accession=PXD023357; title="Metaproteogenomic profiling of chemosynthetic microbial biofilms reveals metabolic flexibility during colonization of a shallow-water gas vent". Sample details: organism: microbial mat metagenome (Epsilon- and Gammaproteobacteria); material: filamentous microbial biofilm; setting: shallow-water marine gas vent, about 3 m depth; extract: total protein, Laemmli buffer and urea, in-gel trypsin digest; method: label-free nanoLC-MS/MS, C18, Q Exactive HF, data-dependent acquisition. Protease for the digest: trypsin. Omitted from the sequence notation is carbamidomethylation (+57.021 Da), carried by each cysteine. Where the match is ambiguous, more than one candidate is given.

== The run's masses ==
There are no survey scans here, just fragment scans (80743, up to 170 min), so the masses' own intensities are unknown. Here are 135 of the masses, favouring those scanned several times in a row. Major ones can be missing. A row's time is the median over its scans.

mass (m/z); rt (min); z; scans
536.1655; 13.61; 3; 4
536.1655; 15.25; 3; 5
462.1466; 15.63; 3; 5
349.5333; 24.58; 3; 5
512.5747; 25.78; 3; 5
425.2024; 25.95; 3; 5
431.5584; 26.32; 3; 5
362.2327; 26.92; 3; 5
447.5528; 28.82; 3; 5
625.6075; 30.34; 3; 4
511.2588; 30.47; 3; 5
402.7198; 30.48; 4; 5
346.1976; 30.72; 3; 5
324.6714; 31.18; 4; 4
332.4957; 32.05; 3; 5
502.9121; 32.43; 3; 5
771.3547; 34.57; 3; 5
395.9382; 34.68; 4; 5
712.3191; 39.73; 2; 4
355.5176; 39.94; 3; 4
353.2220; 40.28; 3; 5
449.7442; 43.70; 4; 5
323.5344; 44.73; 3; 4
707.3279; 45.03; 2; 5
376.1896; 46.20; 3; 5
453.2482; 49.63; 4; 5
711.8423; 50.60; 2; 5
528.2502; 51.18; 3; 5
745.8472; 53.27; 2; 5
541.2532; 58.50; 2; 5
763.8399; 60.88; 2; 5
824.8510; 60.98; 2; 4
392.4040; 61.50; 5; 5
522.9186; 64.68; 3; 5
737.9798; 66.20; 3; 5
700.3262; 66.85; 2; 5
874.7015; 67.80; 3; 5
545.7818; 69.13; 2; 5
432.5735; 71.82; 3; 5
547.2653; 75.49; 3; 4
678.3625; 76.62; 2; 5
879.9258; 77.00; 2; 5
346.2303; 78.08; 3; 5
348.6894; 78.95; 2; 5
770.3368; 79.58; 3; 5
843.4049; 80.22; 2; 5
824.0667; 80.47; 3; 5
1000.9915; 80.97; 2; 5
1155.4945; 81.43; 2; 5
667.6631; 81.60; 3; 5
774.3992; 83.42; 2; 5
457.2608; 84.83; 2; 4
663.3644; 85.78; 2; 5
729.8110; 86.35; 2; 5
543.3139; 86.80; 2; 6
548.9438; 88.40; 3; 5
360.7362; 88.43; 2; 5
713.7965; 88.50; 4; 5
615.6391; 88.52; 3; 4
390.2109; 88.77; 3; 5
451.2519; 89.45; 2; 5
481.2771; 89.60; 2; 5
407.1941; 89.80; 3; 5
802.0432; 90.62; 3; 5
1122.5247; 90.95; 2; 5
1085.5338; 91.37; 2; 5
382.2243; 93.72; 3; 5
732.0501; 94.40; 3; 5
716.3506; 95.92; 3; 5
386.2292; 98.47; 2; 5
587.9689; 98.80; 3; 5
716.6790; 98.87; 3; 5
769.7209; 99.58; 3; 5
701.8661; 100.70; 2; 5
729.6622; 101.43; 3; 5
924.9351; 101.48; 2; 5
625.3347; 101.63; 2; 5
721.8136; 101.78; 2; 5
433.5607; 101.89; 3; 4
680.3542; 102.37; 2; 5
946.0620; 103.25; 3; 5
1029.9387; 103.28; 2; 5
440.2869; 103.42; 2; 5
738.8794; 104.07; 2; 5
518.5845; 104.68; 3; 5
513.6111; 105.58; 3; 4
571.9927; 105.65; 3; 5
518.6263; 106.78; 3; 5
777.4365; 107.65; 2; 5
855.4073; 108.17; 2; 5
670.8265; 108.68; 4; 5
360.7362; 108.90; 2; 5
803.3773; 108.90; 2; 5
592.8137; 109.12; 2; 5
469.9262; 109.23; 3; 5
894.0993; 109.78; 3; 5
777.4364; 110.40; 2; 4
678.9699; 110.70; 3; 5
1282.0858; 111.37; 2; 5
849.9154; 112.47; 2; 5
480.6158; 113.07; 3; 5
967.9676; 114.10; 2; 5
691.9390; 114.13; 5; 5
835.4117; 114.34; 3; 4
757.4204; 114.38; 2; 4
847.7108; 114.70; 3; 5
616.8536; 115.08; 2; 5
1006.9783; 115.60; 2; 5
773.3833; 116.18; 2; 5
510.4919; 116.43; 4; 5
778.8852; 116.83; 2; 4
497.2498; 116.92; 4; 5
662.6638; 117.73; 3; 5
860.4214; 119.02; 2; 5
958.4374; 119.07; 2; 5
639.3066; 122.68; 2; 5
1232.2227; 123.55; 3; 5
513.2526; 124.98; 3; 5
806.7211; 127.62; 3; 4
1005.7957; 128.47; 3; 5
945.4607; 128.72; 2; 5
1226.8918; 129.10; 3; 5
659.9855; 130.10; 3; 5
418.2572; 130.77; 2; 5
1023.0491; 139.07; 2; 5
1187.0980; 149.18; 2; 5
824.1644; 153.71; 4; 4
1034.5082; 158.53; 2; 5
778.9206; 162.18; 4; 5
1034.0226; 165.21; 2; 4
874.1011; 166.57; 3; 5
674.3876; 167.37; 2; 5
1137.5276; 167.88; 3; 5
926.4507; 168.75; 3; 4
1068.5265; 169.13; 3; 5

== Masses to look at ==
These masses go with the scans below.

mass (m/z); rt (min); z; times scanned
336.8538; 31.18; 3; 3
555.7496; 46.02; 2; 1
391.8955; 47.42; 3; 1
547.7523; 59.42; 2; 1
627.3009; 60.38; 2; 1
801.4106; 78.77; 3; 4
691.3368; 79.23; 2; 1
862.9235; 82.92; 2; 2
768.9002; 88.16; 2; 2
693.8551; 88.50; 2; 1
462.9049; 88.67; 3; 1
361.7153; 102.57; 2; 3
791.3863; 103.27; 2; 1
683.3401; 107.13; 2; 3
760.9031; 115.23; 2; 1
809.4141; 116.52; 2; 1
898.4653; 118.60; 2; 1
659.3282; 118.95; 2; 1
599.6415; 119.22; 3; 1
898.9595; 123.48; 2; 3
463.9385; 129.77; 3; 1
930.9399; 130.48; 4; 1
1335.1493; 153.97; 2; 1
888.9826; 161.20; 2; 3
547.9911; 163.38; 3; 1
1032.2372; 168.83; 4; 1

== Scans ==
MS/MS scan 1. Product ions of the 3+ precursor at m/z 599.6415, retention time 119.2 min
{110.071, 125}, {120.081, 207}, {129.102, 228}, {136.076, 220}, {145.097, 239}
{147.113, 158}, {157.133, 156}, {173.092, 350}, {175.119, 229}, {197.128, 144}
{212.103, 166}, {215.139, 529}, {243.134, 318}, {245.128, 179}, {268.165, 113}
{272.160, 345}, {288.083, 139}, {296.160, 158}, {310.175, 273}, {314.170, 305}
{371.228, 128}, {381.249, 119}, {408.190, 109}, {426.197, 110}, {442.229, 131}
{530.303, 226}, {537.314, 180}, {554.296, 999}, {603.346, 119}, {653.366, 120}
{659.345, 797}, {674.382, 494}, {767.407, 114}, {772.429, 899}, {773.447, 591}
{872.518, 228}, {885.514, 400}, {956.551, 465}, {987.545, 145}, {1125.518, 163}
Marked peaks:
147.113 y1
310.175 y2
554.296 y4
653.366 y5
767.407 y6
1125.518 y10
173.092 b2
272.160 b3
371.228 b4
129.102 y1-H2O
145.097 a2
288.083 int N[Deamidated]GD
408.190 int PFY
120.081 Imm-F
136.076 Imm-Y
Rank 1: TAVVSTIN[Deamidated]GDANVPFYK 0.90

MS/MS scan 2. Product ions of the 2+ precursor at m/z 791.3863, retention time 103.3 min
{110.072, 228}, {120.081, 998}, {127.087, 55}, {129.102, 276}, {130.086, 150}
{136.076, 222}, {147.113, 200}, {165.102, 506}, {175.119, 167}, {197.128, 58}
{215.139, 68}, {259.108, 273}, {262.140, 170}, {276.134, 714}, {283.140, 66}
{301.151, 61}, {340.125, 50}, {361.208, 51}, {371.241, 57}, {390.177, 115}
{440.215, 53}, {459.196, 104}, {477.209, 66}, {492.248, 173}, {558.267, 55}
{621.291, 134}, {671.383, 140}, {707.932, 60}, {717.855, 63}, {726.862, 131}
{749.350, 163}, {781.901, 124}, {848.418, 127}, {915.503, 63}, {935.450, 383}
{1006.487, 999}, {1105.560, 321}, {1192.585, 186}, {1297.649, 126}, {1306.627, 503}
Marked peaks:
147.113 y1
262.140 y2
361.208 y3
492.248 y4
621.291 y5
749.350 y6
848.418 y7
935.450 y8
1006.487 y9
1105.560 y10
1192.585 y11
1306.627 y12
276.134 b2
390.177 b3
477.209 b4
129.102 y1-H2O
130.086 y1-NH3
259.108 b2-NH3
459.196 b4-H2O
558.267 b5-H2O
283.140 int NSV-H2O
301.151 int NSV
120.081 Imm-F
Rank 1: FQNSVASVQEMVDK 0.99

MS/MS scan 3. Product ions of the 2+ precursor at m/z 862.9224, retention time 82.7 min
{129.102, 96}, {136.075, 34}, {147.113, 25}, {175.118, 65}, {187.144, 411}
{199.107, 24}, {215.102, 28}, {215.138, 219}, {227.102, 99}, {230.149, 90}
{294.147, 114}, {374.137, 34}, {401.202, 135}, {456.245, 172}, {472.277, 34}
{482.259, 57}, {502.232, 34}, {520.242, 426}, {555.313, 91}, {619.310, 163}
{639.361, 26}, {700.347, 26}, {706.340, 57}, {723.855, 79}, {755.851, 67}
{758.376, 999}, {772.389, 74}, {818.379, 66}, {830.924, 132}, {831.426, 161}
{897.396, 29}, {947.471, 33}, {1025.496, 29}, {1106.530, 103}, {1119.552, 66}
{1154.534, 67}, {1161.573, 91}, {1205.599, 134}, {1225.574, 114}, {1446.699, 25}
Marked peaks: no ion series assigned
Rank 1: unknown

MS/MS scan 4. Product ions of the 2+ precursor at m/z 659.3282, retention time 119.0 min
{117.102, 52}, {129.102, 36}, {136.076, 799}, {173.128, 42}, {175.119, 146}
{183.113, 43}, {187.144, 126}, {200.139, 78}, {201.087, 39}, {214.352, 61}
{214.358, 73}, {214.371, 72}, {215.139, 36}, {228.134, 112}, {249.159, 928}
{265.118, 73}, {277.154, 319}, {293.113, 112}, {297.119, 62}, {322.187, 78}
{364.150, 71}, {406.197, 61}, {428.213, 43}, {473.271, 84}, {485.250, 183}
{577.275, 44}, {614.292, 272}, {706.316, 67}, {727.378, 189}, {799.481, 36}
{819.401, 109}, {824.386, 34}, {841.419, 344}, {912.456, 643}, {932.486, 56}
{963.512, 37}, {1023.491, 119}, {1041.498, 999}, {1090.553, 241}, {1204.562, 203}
Marked peaks:
175.119 y1
322.187 y2
485.250 y3
614.292 y4
727.378 y5
841.419 y6
912.456 y7
1041.498 y8
1204.562 y9
277.154 b2
406.197 b3
824.386 y6-NH3
1023.491 y8-H2O
249.159 a2
200.139 int NL-CO
201.087 int EA
228.134 int NL
265.118 int YE-CO
293.113 int YE
364.150 int YEA
428.213 int EANL
136.076 Imm-Y
Rank 1: LYEANLEYFR 0.99

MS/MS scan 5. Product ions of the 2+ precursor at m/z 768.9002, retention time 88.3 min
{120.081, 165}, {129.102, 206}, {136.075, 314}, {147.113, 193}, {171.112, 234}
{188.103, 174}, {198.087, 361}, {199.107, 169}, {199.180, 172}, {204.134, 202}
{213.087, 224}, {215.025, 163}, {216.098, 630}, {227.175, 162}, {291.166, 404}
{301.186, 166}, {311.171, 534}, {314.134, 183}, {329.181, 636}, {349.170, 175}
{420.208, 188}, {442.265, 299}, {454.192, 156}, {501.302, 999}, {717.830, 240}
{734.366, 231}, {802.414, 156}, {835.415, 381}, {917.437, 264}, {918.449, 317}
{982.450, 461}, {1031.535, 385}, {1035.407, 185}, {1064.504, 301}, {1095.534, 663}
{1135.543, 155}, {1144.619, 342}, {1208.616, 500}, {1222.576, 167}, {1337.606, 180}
Marked peaks:
147.113 y1
349.170 y3
420.208 y4
734.366 y7
835.415 y8
982.450 y9
1095.534 y10
1208.616 y11
216.098 b2
329.181 b3
442.265 b4
129.102 y1-H2O
918.449 y9-CH4SO
1031.535 y10-CH4SO
1144.619 y11-CH4SO
198.087 b2-H2O
311.171 b3-H2O
188.103 a2
301.186 a3
199.180 int II-CO
227.175 int II
Rank 1: NTIIIM[Oxidation]TSNIASDK 0.99

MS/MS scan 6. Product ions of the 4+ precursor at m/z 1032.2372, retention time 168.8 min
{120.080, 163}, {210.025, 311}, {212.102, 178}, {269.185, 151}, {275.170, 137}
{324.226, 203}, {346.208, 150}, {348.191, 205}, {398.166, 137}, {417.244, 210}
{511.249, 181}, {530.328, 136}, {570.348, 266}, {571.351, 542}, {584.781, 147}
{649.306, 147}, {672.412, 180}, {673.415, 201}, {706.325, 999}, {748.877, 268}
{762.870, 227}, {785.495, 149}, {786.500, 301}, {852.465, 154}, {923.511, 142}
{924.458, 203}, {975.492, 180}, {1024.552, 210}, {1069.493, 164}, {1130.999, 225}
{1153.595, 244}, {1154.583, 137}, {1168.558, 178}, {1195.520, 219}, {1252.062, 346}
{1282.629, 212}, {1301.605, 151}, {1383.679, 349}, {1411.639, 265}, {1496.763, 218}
Marked peaks: no ion series assigned
Rank 1: none found

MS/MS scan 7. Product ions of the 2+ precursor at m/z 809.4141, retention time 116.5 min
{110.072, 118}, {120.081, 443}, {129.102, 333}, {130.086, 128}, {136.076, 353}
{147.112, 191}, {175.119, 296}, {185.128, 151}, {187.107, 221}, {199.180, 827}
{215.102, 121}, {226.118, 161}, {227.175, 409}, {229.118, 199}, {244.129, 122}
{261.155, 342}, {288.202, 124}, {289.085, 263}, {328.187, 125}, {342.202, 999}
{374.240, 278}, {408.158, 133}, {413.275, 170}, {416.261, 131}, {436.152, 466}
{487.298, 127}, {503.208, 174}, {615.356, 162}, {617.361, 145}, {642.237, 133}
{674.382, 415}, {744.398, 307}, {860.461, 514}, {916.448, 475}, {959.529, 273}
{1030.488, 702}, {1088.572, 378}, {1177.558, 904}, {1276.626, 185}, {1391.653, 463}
Marked peaks:
175.119 y1
288.202 y2
416.261 y3
487.298 y4
615.356 y5
744.398 y6
916.448 y8
1030.488 y9
1177.558 y10
1276.626 y11
1391.653 y12
227.175 b2
342.202 b3
199.180 a2
187.107 int DV-CO
215.102 int DV
229.118 int ID
328.187 int IDV
120.081 Imm-F
Rank 1: IIDVFNGDEQAQIR 0.99

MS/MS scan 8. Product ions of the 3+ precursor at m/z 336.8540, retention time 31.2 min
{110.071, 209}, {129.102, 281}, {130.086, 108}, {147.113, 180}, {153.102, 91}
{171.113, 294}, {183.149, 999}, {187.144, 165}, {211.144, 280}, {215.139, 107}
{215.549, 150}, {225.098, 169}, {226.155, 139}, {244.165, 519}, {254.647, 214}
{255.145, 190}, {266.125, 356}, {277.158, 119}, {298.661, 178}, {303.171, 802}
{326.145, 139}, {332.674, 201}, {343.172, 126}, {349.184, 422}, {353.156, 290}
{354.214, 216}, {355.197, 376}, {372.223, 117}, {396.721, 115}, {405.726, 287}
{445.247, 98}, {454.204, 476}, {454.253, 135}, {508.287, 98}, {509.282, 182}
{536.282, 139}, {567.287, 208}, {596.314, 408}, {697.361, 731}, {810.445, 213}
Marked peaks:
147.113 y1
244.165 y2
372.223 y3
509.282 y4
255.145 y4++
697.361 y6
349.184 y6++
810.445 y7
405.726 y7++
454.253 y8++
303.171 y8+++
129.102 y1-H2O
130.086 y1-NH3
226.155 y2-H2O
354.214 y3-H2O
355.197 y3-NH3
396.721 y7-H2O++
445.247 y8-H2O++
171.113 a2
326.145 int STH
454.204 int STHQ
536.282 int PLSTH
110.071 Imm-H
Rank 1: TPLSTHQPK 0.90 / TPLTSHQPK 0.10
The peaks leave doubt about the order of one residue pair.

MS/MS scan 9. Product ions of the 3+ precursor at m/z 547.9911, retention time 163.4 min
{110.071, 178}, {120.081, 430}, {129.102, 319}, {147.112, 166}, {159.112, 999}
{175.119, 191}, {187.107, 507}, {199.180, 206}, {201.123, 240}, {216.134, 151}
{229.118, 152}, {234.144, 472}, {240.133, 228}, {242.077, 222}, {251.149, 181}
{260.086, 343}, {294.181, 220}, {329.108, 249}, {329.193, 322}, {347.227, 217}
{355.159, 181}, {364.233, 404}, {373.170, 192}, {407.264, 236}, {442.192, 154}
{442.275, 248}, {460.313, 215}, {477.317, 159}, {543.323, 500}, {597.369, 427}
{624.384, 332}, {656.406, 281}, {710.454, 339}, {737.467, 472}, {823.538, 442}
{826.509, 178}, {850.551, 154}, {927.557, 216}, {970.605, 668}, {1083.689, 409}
Marked peaks:
147.112 y1
234.144 y2
347.227 y3
460.313 y4
597.369 y5
710.454 y6
823.538 y7
970.605 y8
1083.689 y9
187.107 b2
129.102 y1-H2O
216.134 y2-H2O
159.112 a2
201.123 int SL
242.077 int SDG-H2O
251.149 int LH
260.086 int SDG
364.233 int LLH
373.170 int DGSL
477.317 int LLHL
110.071 Imm-H
120.081 Imm-F
Rank 1: VSDGSLLFLLHLISK 0.99

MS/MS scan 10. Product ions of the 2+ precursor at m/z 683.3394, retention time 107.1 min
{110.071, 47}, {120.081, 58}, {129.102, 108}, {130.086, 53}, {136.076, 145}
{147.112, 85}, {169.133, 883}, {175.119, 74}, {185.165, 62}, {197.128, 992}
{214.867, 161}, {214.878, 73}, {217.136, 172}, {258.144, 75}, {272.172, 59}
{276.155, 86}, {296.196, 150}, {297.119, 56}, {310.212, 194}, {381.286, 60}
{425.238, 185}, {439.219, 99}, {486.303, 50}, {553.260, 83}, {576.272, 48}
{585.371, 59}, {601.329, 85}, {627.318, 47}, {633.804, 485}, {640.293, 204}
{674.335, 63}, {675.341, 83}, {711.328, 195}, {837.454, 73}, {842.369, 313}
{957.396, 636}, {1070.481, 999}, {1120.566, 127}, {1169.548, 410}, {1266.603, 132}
Marked peaks:
147.112 y1
276.155 y2
439.219 y3
553.260 y4
640.293 y5
711.328 y6
842.369 y7
957.396 y8
1070.481 y9
1169.548 y10
1266.603 y11
633.804 y11++
197.128 b2
296.196 b3
129.102 y1-H2O
130.086 y1-NH3
258.144 y2-H2O
576.272 y10-H2O++
169.133 a2
674.335 p-H2O++
310.212 int PVL
425.238 int PVLD
627.318 int PVLDMA
136.076 Imm-Y
Rank 1: VPVLDMASNYEK 0.99

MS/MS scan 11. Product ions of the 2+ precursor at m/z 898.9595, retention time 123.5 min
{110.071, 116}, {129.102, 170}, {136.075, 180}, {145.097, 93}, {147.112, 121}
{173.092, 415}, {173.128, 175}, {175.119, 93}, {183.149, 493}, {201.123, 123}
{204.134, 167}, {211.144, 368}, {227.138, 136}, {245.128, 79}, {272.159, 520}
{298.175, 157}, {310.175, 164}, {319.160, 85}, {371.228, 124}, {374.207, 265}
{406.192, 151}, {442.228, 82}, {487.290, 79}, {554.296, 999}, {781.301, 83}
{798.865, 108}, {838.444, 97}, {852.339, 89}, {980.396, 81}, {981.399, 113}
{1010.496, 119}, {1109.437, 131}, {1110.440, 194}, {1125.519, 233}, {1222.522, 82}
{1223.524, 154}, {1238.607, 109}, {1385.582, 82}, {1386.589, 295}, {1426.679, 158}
Same neutral mass as scan 1, at another charge, but 4 min later. Recurring here: scan 1's b2, b3, b4, y1, y2, y4 and y10.
Marked peaks:
147.112 y1
310.175 y2
554.296 y4
838.444 y7
1010.496 y9
1125.519 y10
1238.607 y11
1426.679 y13
173.092 b2
272.159 b3
371.228 b4
129.102 y1-H2O
145.097 a2
245.128 int PF
136.075 Imm-Y
Rank 1: TAVVSTIN[Deamidated]GDANVPFYK 0.99

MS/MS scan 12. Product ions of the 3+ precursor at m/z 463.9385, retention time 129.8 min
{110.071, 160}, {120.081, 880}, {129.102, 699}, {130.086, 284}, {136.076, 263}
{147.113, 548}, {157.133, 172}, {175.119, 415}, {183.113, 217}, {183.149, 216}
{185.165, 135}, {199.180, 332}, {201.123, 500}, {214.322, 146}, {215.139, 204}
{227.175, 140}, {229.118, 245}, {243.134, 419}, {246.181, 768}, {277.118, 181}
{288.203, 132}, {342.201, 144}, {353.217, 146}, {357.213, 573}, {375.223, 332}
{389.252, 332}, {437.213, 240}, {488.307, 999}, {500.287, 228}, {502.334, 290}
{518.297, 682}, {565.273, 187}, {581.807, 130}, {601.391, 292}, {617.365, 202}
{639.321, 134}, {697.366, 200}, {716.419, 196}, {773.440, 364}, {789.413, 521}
Marked peaks:
147.113 y1
246.181 y2
375.223 y3
488.307 y4
601.391 y5
716.419 y6
773.440 y7
389.252 b3
518.297 b4
617.365 b5
789.413 b7
129.102 y1-H2O
130.086 y1-NH3
357.213 y3-H2O
500.287 b4-H2O
199.180 int II-CO
201.123 int EV-CO
215.139 int IE-CO
227.175 int II
229.118 int EV
243.134 int IE
277.118 int FE
342.201 int DII
120.081 Imm-F
Rank 1: KLFEVGDIIEVK 0.99

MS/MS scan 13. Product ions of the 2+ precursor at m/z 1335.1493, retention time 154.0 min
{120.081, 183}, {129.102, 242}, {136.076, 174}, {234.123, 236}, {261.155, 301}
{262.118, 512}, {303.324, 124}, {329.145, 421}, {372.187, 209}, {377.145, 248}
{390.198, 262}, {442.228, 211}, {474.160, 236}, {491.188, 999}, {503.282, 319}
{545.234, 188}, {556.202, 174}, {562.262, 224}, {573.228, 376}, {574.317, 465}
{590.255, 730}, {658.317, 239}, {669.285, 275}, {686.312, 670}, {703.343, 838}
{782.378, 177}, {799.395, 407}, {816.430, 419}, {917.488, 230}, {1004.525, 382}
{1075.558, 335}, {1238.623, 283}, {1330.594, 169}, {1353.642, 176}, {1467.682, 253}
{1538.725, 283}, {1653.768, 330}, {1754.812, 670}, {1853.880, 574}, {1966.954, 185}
Marked peaks:
261.155 y2
390.198 y3
503.282 y4
574.317 y5
1075.558 y10
1238.623 y11
1353.642 y12
1467.682 y13
1538.725 y14
1653.768 y15
1754.812 y16
1853.880 y17
262.118 b2
491.188 b4
590.255 b5
703.343 b6
816.430 b7
1966.954 b18
129.102 y1-H2O
372.187 y3-H2O
474.160 b4-NH3
573.228 b5-NH3
686.312 b6-NH3
799.395 b7-NH3
234.123 a2
562.262 a5
329.145 int NDV
377.145 int FND
442.228 int NDVL
120.081 Imm-F
136.076 Imm-Y
Rank 1: NFNDVLIVTDANDYSSVVEALENK 0.99

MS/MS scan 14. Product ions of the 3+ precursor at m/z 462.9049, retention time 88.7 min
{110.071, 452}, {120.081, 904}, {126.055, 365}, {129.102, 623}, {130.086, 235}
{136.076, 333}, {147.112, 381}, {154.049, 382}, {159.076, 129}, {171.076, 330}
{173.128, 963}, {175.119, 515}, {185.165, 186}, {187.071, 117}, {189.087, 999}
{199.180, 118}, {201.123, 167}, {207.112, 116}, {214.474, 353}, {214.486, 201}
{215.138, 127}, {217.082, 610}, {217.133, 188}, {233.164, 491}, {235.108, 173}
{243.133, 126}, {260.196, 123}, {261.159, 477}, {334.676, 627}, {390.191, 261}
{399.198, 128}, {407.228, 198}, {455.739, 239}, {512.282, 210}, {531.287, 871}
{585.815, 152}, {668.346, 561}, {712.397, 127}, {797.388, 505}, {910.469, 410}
Marked peaks:
175.119 y1
531.287 y5
668.346 y6
334.676 y6++
797.388 y7
399.198 y7++
910.469 y8
455.739 y8++
512.282 y9++
585.815 y10++
217.082 b2
390.191 y7-H2O++
189.087 a2
215.138 int LE-CO
233.164 int FL-CO
243.133 int LE
261.159 int FL
110.071 Imm-H
120.081 Imm-F
Rank 1: SEFLLEHGAIDR 0.99

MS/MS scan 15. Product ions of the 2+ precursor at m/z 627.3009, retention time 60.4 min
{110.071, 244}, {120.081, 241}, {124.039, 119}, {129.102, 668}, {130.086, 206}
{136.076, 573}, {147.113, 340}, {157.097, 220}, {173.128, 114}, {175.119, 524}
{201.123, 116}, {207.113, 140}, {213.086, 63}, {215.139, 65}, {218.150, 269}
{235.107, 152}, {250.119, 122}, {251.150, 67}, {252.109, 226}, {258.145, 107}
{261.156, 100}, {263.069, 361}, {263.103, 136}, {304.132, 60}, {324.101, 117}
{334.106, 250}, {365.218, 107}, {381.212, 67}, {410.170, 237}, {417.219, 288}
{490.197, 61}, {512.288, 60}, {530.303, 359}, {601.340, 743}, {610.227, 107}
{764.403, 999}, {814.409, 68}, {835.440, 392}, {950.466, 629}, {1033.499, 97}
Marked peaks:
175.119 y1
417.219 y4
530.303 y5
601.340 y6
764.403 y7
835.440 y8
950.466 y9
157.097 b2
304.132 b3
490.197 b5
1033.499 y10-CH4SO
129.102 a2
207.113 int AY-CO
235.107 int AY
263.069 int M[Oxidation]D
334.106 int M[Oxidation]DA
136.076 Imm-Y
Rank 1: GVM[Oxidation]DAYAINAGR 0.99

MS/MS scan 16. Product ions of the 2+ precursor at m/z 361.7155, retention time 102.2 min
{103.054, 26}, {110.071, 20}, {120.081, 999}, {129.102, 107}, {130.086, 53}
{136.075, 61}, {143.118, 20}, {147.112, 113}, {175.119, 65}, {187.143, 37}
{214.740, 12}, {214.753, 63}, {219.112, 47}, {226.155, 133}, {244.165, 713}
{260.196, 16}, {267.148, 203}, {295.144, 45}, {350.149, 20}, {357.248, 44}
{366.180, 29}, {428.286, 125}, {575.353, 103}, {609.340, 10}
Marked peaks: no ion series assigned
Rank 1: unassigned

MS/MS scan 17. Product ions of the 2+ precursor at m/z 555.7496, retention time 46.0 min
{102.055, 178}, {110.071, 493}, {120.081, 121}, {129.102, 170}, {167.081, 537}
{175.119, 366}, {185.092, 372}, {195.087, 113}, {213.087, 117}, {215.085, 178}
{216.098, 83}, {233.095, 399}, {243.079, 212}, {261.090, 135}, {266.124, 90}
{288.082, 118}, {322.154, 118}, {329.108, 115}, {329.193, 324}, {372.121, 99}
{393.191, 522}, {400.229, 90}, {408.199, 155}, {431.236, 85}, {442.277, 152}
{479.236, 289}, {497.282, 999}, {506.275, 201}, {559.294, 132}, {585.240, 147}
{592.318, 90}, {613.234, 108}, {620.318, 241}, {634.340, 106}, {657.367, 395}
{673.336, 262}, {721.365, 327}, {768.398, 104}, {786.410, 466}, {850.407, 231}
Marked peaks:
175.119 y1
322.154 y2
393.191 y3
506.275 y4
620.318 y5
721.365 y6
850.407 y7
261.090 b2
329.193 y3-CH4SO
442.277 y4-CH4SO
657.367 y6-CH4SO
786.410 y7-CH4SO
243.079 b2-H2O
372.121 b3-H2O
102.055 a1
233.095 a2
Rank 1: EMETNIAM[Oxidation]R 0.99

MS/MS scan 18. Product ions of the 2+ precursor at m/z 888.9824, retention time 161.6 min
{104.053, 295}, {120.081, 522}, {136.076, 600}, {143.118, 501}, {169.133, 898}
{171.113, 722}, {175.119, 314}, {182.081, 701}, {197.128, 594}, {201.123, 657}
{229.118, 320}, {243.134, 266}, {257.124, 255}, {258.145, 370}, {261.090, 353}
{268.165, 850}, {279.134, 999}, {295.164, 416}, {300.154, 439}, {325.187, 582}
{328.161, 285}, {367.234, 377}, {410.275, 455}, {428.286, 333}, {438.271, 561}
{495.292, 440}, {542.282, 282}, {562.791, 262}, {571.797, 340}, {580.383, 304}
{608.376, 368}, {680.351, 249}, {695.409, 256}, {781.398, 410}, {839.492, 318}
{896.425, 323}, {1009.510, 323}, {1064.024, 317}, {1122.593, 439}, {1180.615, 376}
Marked peaks: no ion series assigned
Rank 1: not identified

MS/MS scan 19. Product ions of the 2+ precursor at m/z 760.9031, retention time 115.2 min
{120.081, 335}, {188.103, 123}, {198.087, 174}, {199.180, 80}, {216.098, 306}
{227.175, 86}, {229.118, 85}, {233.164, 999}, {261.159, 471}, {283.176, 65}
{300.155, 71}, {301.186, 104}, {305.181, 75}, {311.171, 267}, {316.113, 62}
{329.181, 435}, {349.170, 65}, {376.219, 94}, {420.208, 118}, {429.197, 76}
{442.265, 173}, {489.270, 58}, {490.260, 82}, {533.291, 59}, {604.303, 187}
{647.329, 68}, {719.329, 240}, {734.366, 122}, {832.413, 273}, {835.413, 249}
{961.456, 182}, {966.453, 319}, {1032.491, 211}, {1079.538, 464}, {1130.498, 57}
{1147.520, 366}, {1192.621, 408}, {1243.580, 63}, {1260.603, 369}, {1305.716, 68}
Compared with scan 5, the neutral mass is about 15.99 Da lighter. The peaks in common include scan 5's b2, b3, b4, y3, y4, y7 and y8. Moved by the same mass: that scan's y9 to 966.453, y10 to 1079.538, y11 to 1192.621.
Marked peaks:
349.170 y3
420.208 y4
533.291 y5
647.329 y6
734.366 y7
835.413 y8
966.453 y9
1079.538 y10
1192.621 y11
1305.716 y12
216.098 b2
329.181 b3
442.265 b4
198.087 b2-H2O
311.171 b3-H2O
188.103 a2
301.186 a3
199.180 int II-CO
227.175 int II
Rank 1: NTIIIMTSNIASDK 0.99

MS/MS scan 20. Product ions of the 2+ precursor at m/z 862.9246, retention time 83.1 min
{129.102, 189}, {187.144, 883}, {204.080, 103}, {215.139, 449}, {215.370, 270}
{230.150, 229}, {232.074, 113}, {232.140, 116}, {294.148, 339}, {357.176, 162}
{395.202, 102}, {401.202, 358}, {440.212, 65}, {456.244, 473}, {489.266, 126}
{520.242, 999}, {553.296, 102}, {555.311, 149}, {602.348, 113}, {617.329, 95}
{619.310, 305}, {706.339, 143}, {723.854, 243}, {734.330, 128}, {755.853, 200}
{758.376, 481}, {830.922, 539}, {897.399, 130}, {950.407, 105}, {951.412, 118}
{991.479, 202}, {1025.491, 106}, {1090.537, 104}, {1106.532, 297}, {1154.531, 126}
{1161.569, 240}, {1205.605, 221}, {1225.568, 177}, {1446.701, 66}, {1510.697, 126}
Marked peaks: no ion series assigned
Rank 1: unknown

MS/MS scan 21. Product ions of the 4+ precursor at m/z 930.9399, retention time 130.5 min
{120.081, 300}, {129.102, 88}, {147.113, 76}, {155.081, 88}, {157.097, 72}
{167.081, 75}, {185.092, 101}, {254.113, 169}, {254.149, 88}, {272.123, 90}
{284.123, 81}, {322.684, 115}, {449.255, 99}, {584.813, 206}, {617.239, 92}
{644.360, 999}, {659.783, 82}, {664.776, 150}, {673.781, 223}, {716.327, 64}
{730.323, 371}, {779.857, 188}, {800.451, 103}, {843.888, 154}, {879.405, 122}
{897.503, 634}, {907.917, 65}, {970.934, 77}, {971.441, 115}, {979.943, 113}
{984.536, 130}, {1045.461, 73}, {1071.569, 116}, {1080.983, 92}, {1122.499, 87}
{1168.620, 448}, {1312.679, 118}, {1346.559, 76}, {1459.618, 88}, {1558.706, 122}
Marked peaks:
147.113 y1
644.360 y6
322.684 y6++
800.451 y8
897.503 y9
449.255 y9++
984.536 y10
1071.569 y11
1168.620 y12
584.813 y12++
1312.679 y14
617.239 b11++
1346.559 b12
673.781 b12++
730.323 b13++
1558.706 b14
779.857 b14++
843.888 b15++
879.405 b16++
907.917 b17++
979.943 b19++
1045.461 b20++
1080.983 b21++
129.102 y1-H2O
664.776 b12-H2O++
970.934 b19-H2O++
1122.499 b22-H2O++
155.081 int PG
157.097 int GV
167.081 int SP-H2O
185.092 int SP
254.113 int SPS-H2O
254.149 int PGV
272.123 int SPS
284.123 int PAD
120.081 Imm-F
971.441 b19-H2O++ 13C
Rank 1: FTGCYHGHADSLLVQAGSGMATFGSPSSPGVPADLTK 0.99

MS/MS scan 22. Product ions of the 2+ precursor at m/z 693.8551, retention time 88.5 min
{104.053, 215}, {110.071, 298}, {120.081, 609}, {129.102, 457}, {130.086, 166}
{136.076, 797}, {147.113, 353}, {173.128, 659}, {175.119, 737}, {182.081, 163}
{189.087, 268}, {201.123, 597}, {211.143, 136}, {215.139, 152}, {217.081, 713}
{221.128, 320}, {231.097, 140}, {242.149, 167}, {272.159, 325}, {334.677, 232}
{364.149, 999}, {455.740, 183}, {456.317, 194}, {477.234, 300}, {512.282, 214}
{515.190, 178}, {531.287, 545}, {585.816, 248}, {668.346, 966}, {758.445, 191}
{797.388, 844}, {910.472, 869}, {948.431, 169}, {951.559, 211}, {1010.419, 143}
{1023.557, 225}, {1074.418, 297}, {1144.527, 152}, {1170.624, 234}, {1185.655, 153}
The same neutral mass as scan 14, in a different charge state and at about the same time. Recurring here: scan 14's y5, y6, y6++, y7, y8, y8++, y9++ and y10++.
Marked peaks:
175.119 y1
531.287 y5
668.346 y6
334.677 y6++
797.388 y7
910.472 y8
455.740 y8++
1023.557 y9
512.282 y9++
1170.624 y10
585.816 y10++
217.081 b2
364.149 b3
477.234 b4
189.087 a2
242.149 int GAI
110.071 Imm-H
120.081 Imm-F
Rank 1: SEFLLEHGAIDR 0.99

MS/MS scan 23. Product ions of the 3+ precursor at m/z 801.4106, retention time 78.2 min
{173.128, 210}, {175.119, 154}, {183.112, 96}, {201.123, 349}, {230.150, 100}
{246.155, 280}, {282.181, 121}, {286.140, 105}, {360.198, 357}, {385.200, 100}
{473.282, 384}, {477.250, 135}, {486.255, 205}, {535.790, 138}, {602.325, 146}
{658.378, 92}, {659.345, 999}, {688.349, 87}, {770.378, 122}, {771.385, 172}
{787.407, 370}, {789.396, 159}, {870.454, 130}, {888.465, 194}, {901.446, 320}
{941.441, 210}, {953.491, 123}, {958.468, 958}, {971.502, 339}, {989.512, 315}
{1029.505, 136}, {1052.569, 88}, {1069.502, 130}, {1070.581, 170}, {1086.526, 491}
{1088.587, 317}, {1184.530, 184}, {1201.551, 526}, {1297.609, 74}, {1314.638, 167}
Marked peaks:
175.119 y1
989.512 y8
1088.587 y9
1029.505 b8
1086.526 b9
1201.551 b10
1314.638 b11
971.502 y8-H2O
486.255 y8-H2O++
1070.581 y9-H2O
535.790 y9-H2O++
1069.502 b9-NH3
1184.530 b10-NH3
1297.609 b11-NH3
286.140 int GDL
Rank 1: LQEYFGKYGDLVEAVIMRDR 0.65

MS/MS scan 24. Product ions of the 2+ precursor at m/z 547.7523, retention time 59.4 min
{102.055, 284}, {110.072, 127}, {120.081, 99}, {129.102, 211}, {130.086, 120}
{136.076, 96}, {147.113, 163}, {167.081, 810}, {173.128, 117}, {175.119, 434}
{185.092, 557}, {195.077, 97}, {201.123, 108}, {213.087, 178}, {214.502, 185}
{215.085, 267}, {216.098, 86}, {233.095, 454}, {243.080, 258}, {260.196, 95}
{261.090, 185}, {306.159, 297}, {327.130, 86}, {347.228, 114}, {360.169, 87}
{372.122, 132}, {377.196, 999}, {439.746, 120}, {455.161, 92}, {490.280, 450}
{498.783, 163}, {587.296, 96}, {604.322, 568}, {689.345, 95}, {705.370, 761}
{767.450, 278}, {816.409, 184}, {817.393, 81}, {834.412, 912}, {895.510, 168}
Against scan 17, the neutral mass is about 15.99 Da lighter. Shared peaks include that scan's b2 and y1. Moved by the same mass: that scan's y2 to 306.159, y3 to 377.196, y4 to 490.280, y5 to 604.322, y6 to 705.370.
Marked peaks:
175.119 y1
306.159 y2
377.196 y3
490.280 y4
604.322 y5
705.370 y6
834.412 y7
261.090 b2
360.169 y3-NH3
587.296 y5-NH3
816.409 y7-H2O
817.393 y7-NH3
243.080 b2-H2O
372.122 b3-H2O
102.055 a1
233.095 a2
216.098 int TN
Rank 1: EMETNIAMR 0.99

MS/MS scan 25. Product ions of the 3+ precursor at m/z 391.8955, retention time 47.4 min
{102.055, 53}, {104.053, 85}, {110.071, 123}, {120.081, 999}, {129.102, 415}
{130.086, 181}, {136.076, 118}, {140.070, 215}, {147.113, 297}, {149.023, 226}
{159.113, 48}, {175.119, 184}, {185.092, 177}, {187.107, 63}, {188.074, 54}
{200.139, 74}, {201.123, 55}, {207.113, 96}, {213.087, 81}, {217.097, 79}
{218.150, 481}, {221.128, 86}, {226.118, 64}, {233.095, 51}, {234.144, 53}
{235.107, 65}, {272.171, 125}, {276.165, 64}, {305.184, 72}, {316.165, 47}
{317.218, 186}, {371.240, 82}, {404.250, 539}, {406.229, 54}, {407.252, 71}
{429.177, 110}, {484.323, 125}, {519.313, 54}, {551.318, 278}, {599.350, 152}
Marked peaks:
147.113 y1
234.144 y2
406.229 y4
519.313 y5
407.252 b3
129.102 y1-H2O
130.086 y1-NH3
110.071 Imm-H
120.081 Imm-F
Rank 1: RIHTFIATSK 0.99

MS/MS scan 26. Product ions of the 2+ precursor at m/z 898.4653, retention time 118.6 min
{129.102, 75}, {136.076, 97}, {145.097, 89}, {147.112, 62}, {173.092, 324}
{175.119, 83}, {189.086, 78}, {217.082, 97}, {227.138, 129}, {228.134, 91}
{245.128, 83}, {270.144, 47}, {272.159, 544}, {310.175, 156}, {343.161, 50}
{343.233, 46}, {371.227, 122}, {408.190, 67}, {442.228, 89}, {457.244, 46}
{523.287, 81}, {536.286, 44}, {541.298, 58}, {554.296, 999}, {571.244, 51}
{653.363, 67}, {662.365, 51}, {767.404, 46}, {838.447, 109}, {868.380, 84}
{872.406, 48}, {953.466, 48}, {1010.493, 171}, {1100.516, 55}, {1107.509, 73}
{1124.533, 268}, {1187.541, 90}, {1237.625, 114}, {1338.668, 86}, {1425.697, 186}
Relative to scan 1, this peptide measures about 0.99 Da lighter. The peaks in common include that scan's b2, b3, b4, y1, y2, y4, y5 and y6. Moved by the same mass: that scan's y10 to 1124.533.
Marked peaks:
147.112 y1
310.175 y2
457.244 y3
554.296 y4
653.363 y5
767.404 y6
838.447 y7
953.466 y8
1010.493 y9
1124.533 y10
1237.625 y11
1338.668 y12
1425.697 y13
173.092 b2
272.159 b3
371.227 b4
129.102 y1-H2O
536.286 y4-H2O
1107.509 y10-NH3
541.298 b6-H2O
145.097 a2
343.233 a4
189.086 int ST
228.134 int IN
245.128 int PF
408.190 int PFY
136.076 Imm-Y
Rank 1: TAVVSTINGDANVPFYK 0.99

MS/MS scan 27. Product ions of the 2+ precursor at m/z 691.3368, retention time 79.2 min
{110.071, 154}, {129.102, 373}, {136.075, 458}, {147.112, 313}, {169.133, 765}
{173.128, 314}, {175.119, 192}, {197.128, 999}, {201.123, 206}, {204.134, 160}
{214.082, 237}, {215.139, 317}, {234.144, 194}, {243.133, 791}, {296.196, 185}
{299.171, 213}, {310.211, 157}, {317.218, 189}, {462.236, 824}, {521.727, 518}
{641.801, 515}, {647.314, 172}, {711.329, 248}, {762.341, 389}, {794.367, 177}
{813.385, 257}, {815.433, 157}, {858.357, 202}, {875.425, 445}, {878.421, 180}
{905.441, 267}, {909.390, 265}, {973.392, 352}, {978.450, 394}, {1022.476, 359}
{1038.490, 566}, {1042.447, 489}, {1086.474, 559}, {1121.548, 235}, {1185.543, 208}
Against scan 10, the neutral mass is about 15.99 Da heavier. Shared peaks include that scan's b2, b3, y1 and y6. Moved by the same mass, divided by the ion's charge: scan 10's y7 to 858.357, y8 to 973.392, y9 to 1086.474, y10 to 1185.543, y11++ to 641.801.
Marked peaks:
147.112 y1
711.329 y6
858.357 y7
973.392 y8
1086.474 y9
1185.543 y10
641.801 y11++
197.128 b2
296.196 b3
129.102 y1-H2O
794.367 y7-CH4SO
909.390 y8-CH4SO
1022.476 y9-CH4SO
1121.548 y10-CH4SO
169.133 a2
310.211 int PVL
136.075 Imm-Y
Rank 1: VPVLDM[Oxidation]ASNYEK 0.99

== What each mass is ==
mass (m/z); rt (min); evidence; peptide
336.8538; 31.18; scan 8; TPLSTHQPK
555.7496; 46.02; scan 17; EMETNIAM[Oxidation]R
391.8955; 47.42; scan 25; RIHTFIATSK
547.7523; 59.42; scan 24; EMETNIAMR
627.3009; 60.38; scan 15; GVM[Oxidation]DAYAINAGR
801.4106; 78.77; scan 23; LQEYFGKYGDLVEAVIMRDR (uncertain)
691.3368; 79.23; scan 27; VPVLDM[Oxidation]ASNYEK
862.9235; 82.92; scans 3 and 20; unknown
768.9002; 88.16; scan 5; NTIIIM[Oxidation]TSNIASDK
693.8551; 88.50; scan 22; SEFLLEHGAIDR
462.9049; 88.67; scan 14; SEFLLEHGAIDR
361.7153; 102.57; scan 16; unknown
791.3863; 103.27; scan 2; FQNSVASVQEMVDK
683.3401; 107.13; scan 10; VPVLDMASNYEK
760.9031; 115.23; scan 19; NTIIIMTSNIASDK
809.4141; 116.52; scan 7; IIDVFNGDEQAQIR
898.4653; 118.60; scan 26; TAVVSTINGDANVPFYK
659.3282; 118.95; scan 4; LYEANLEYFR
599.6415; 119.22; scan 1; TAVVSTIN[Deamidated]GDANVPFYK
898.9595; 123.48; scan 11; TAVVSTIN[Deamidated]GDANVPFYK
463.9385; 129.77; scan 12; KLFEVGDIIEVK
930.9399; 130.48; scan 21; FTGCYHGHADSLLVQAGSGMATFGSPSSPGVPADLTK
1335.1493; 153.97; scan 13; NFNDVLIVTDANDYSSVVEALENK
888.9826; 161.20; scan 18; unknown
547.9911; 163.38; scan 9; VSDGSLLFLLHLISK
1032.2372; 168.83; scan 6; unknown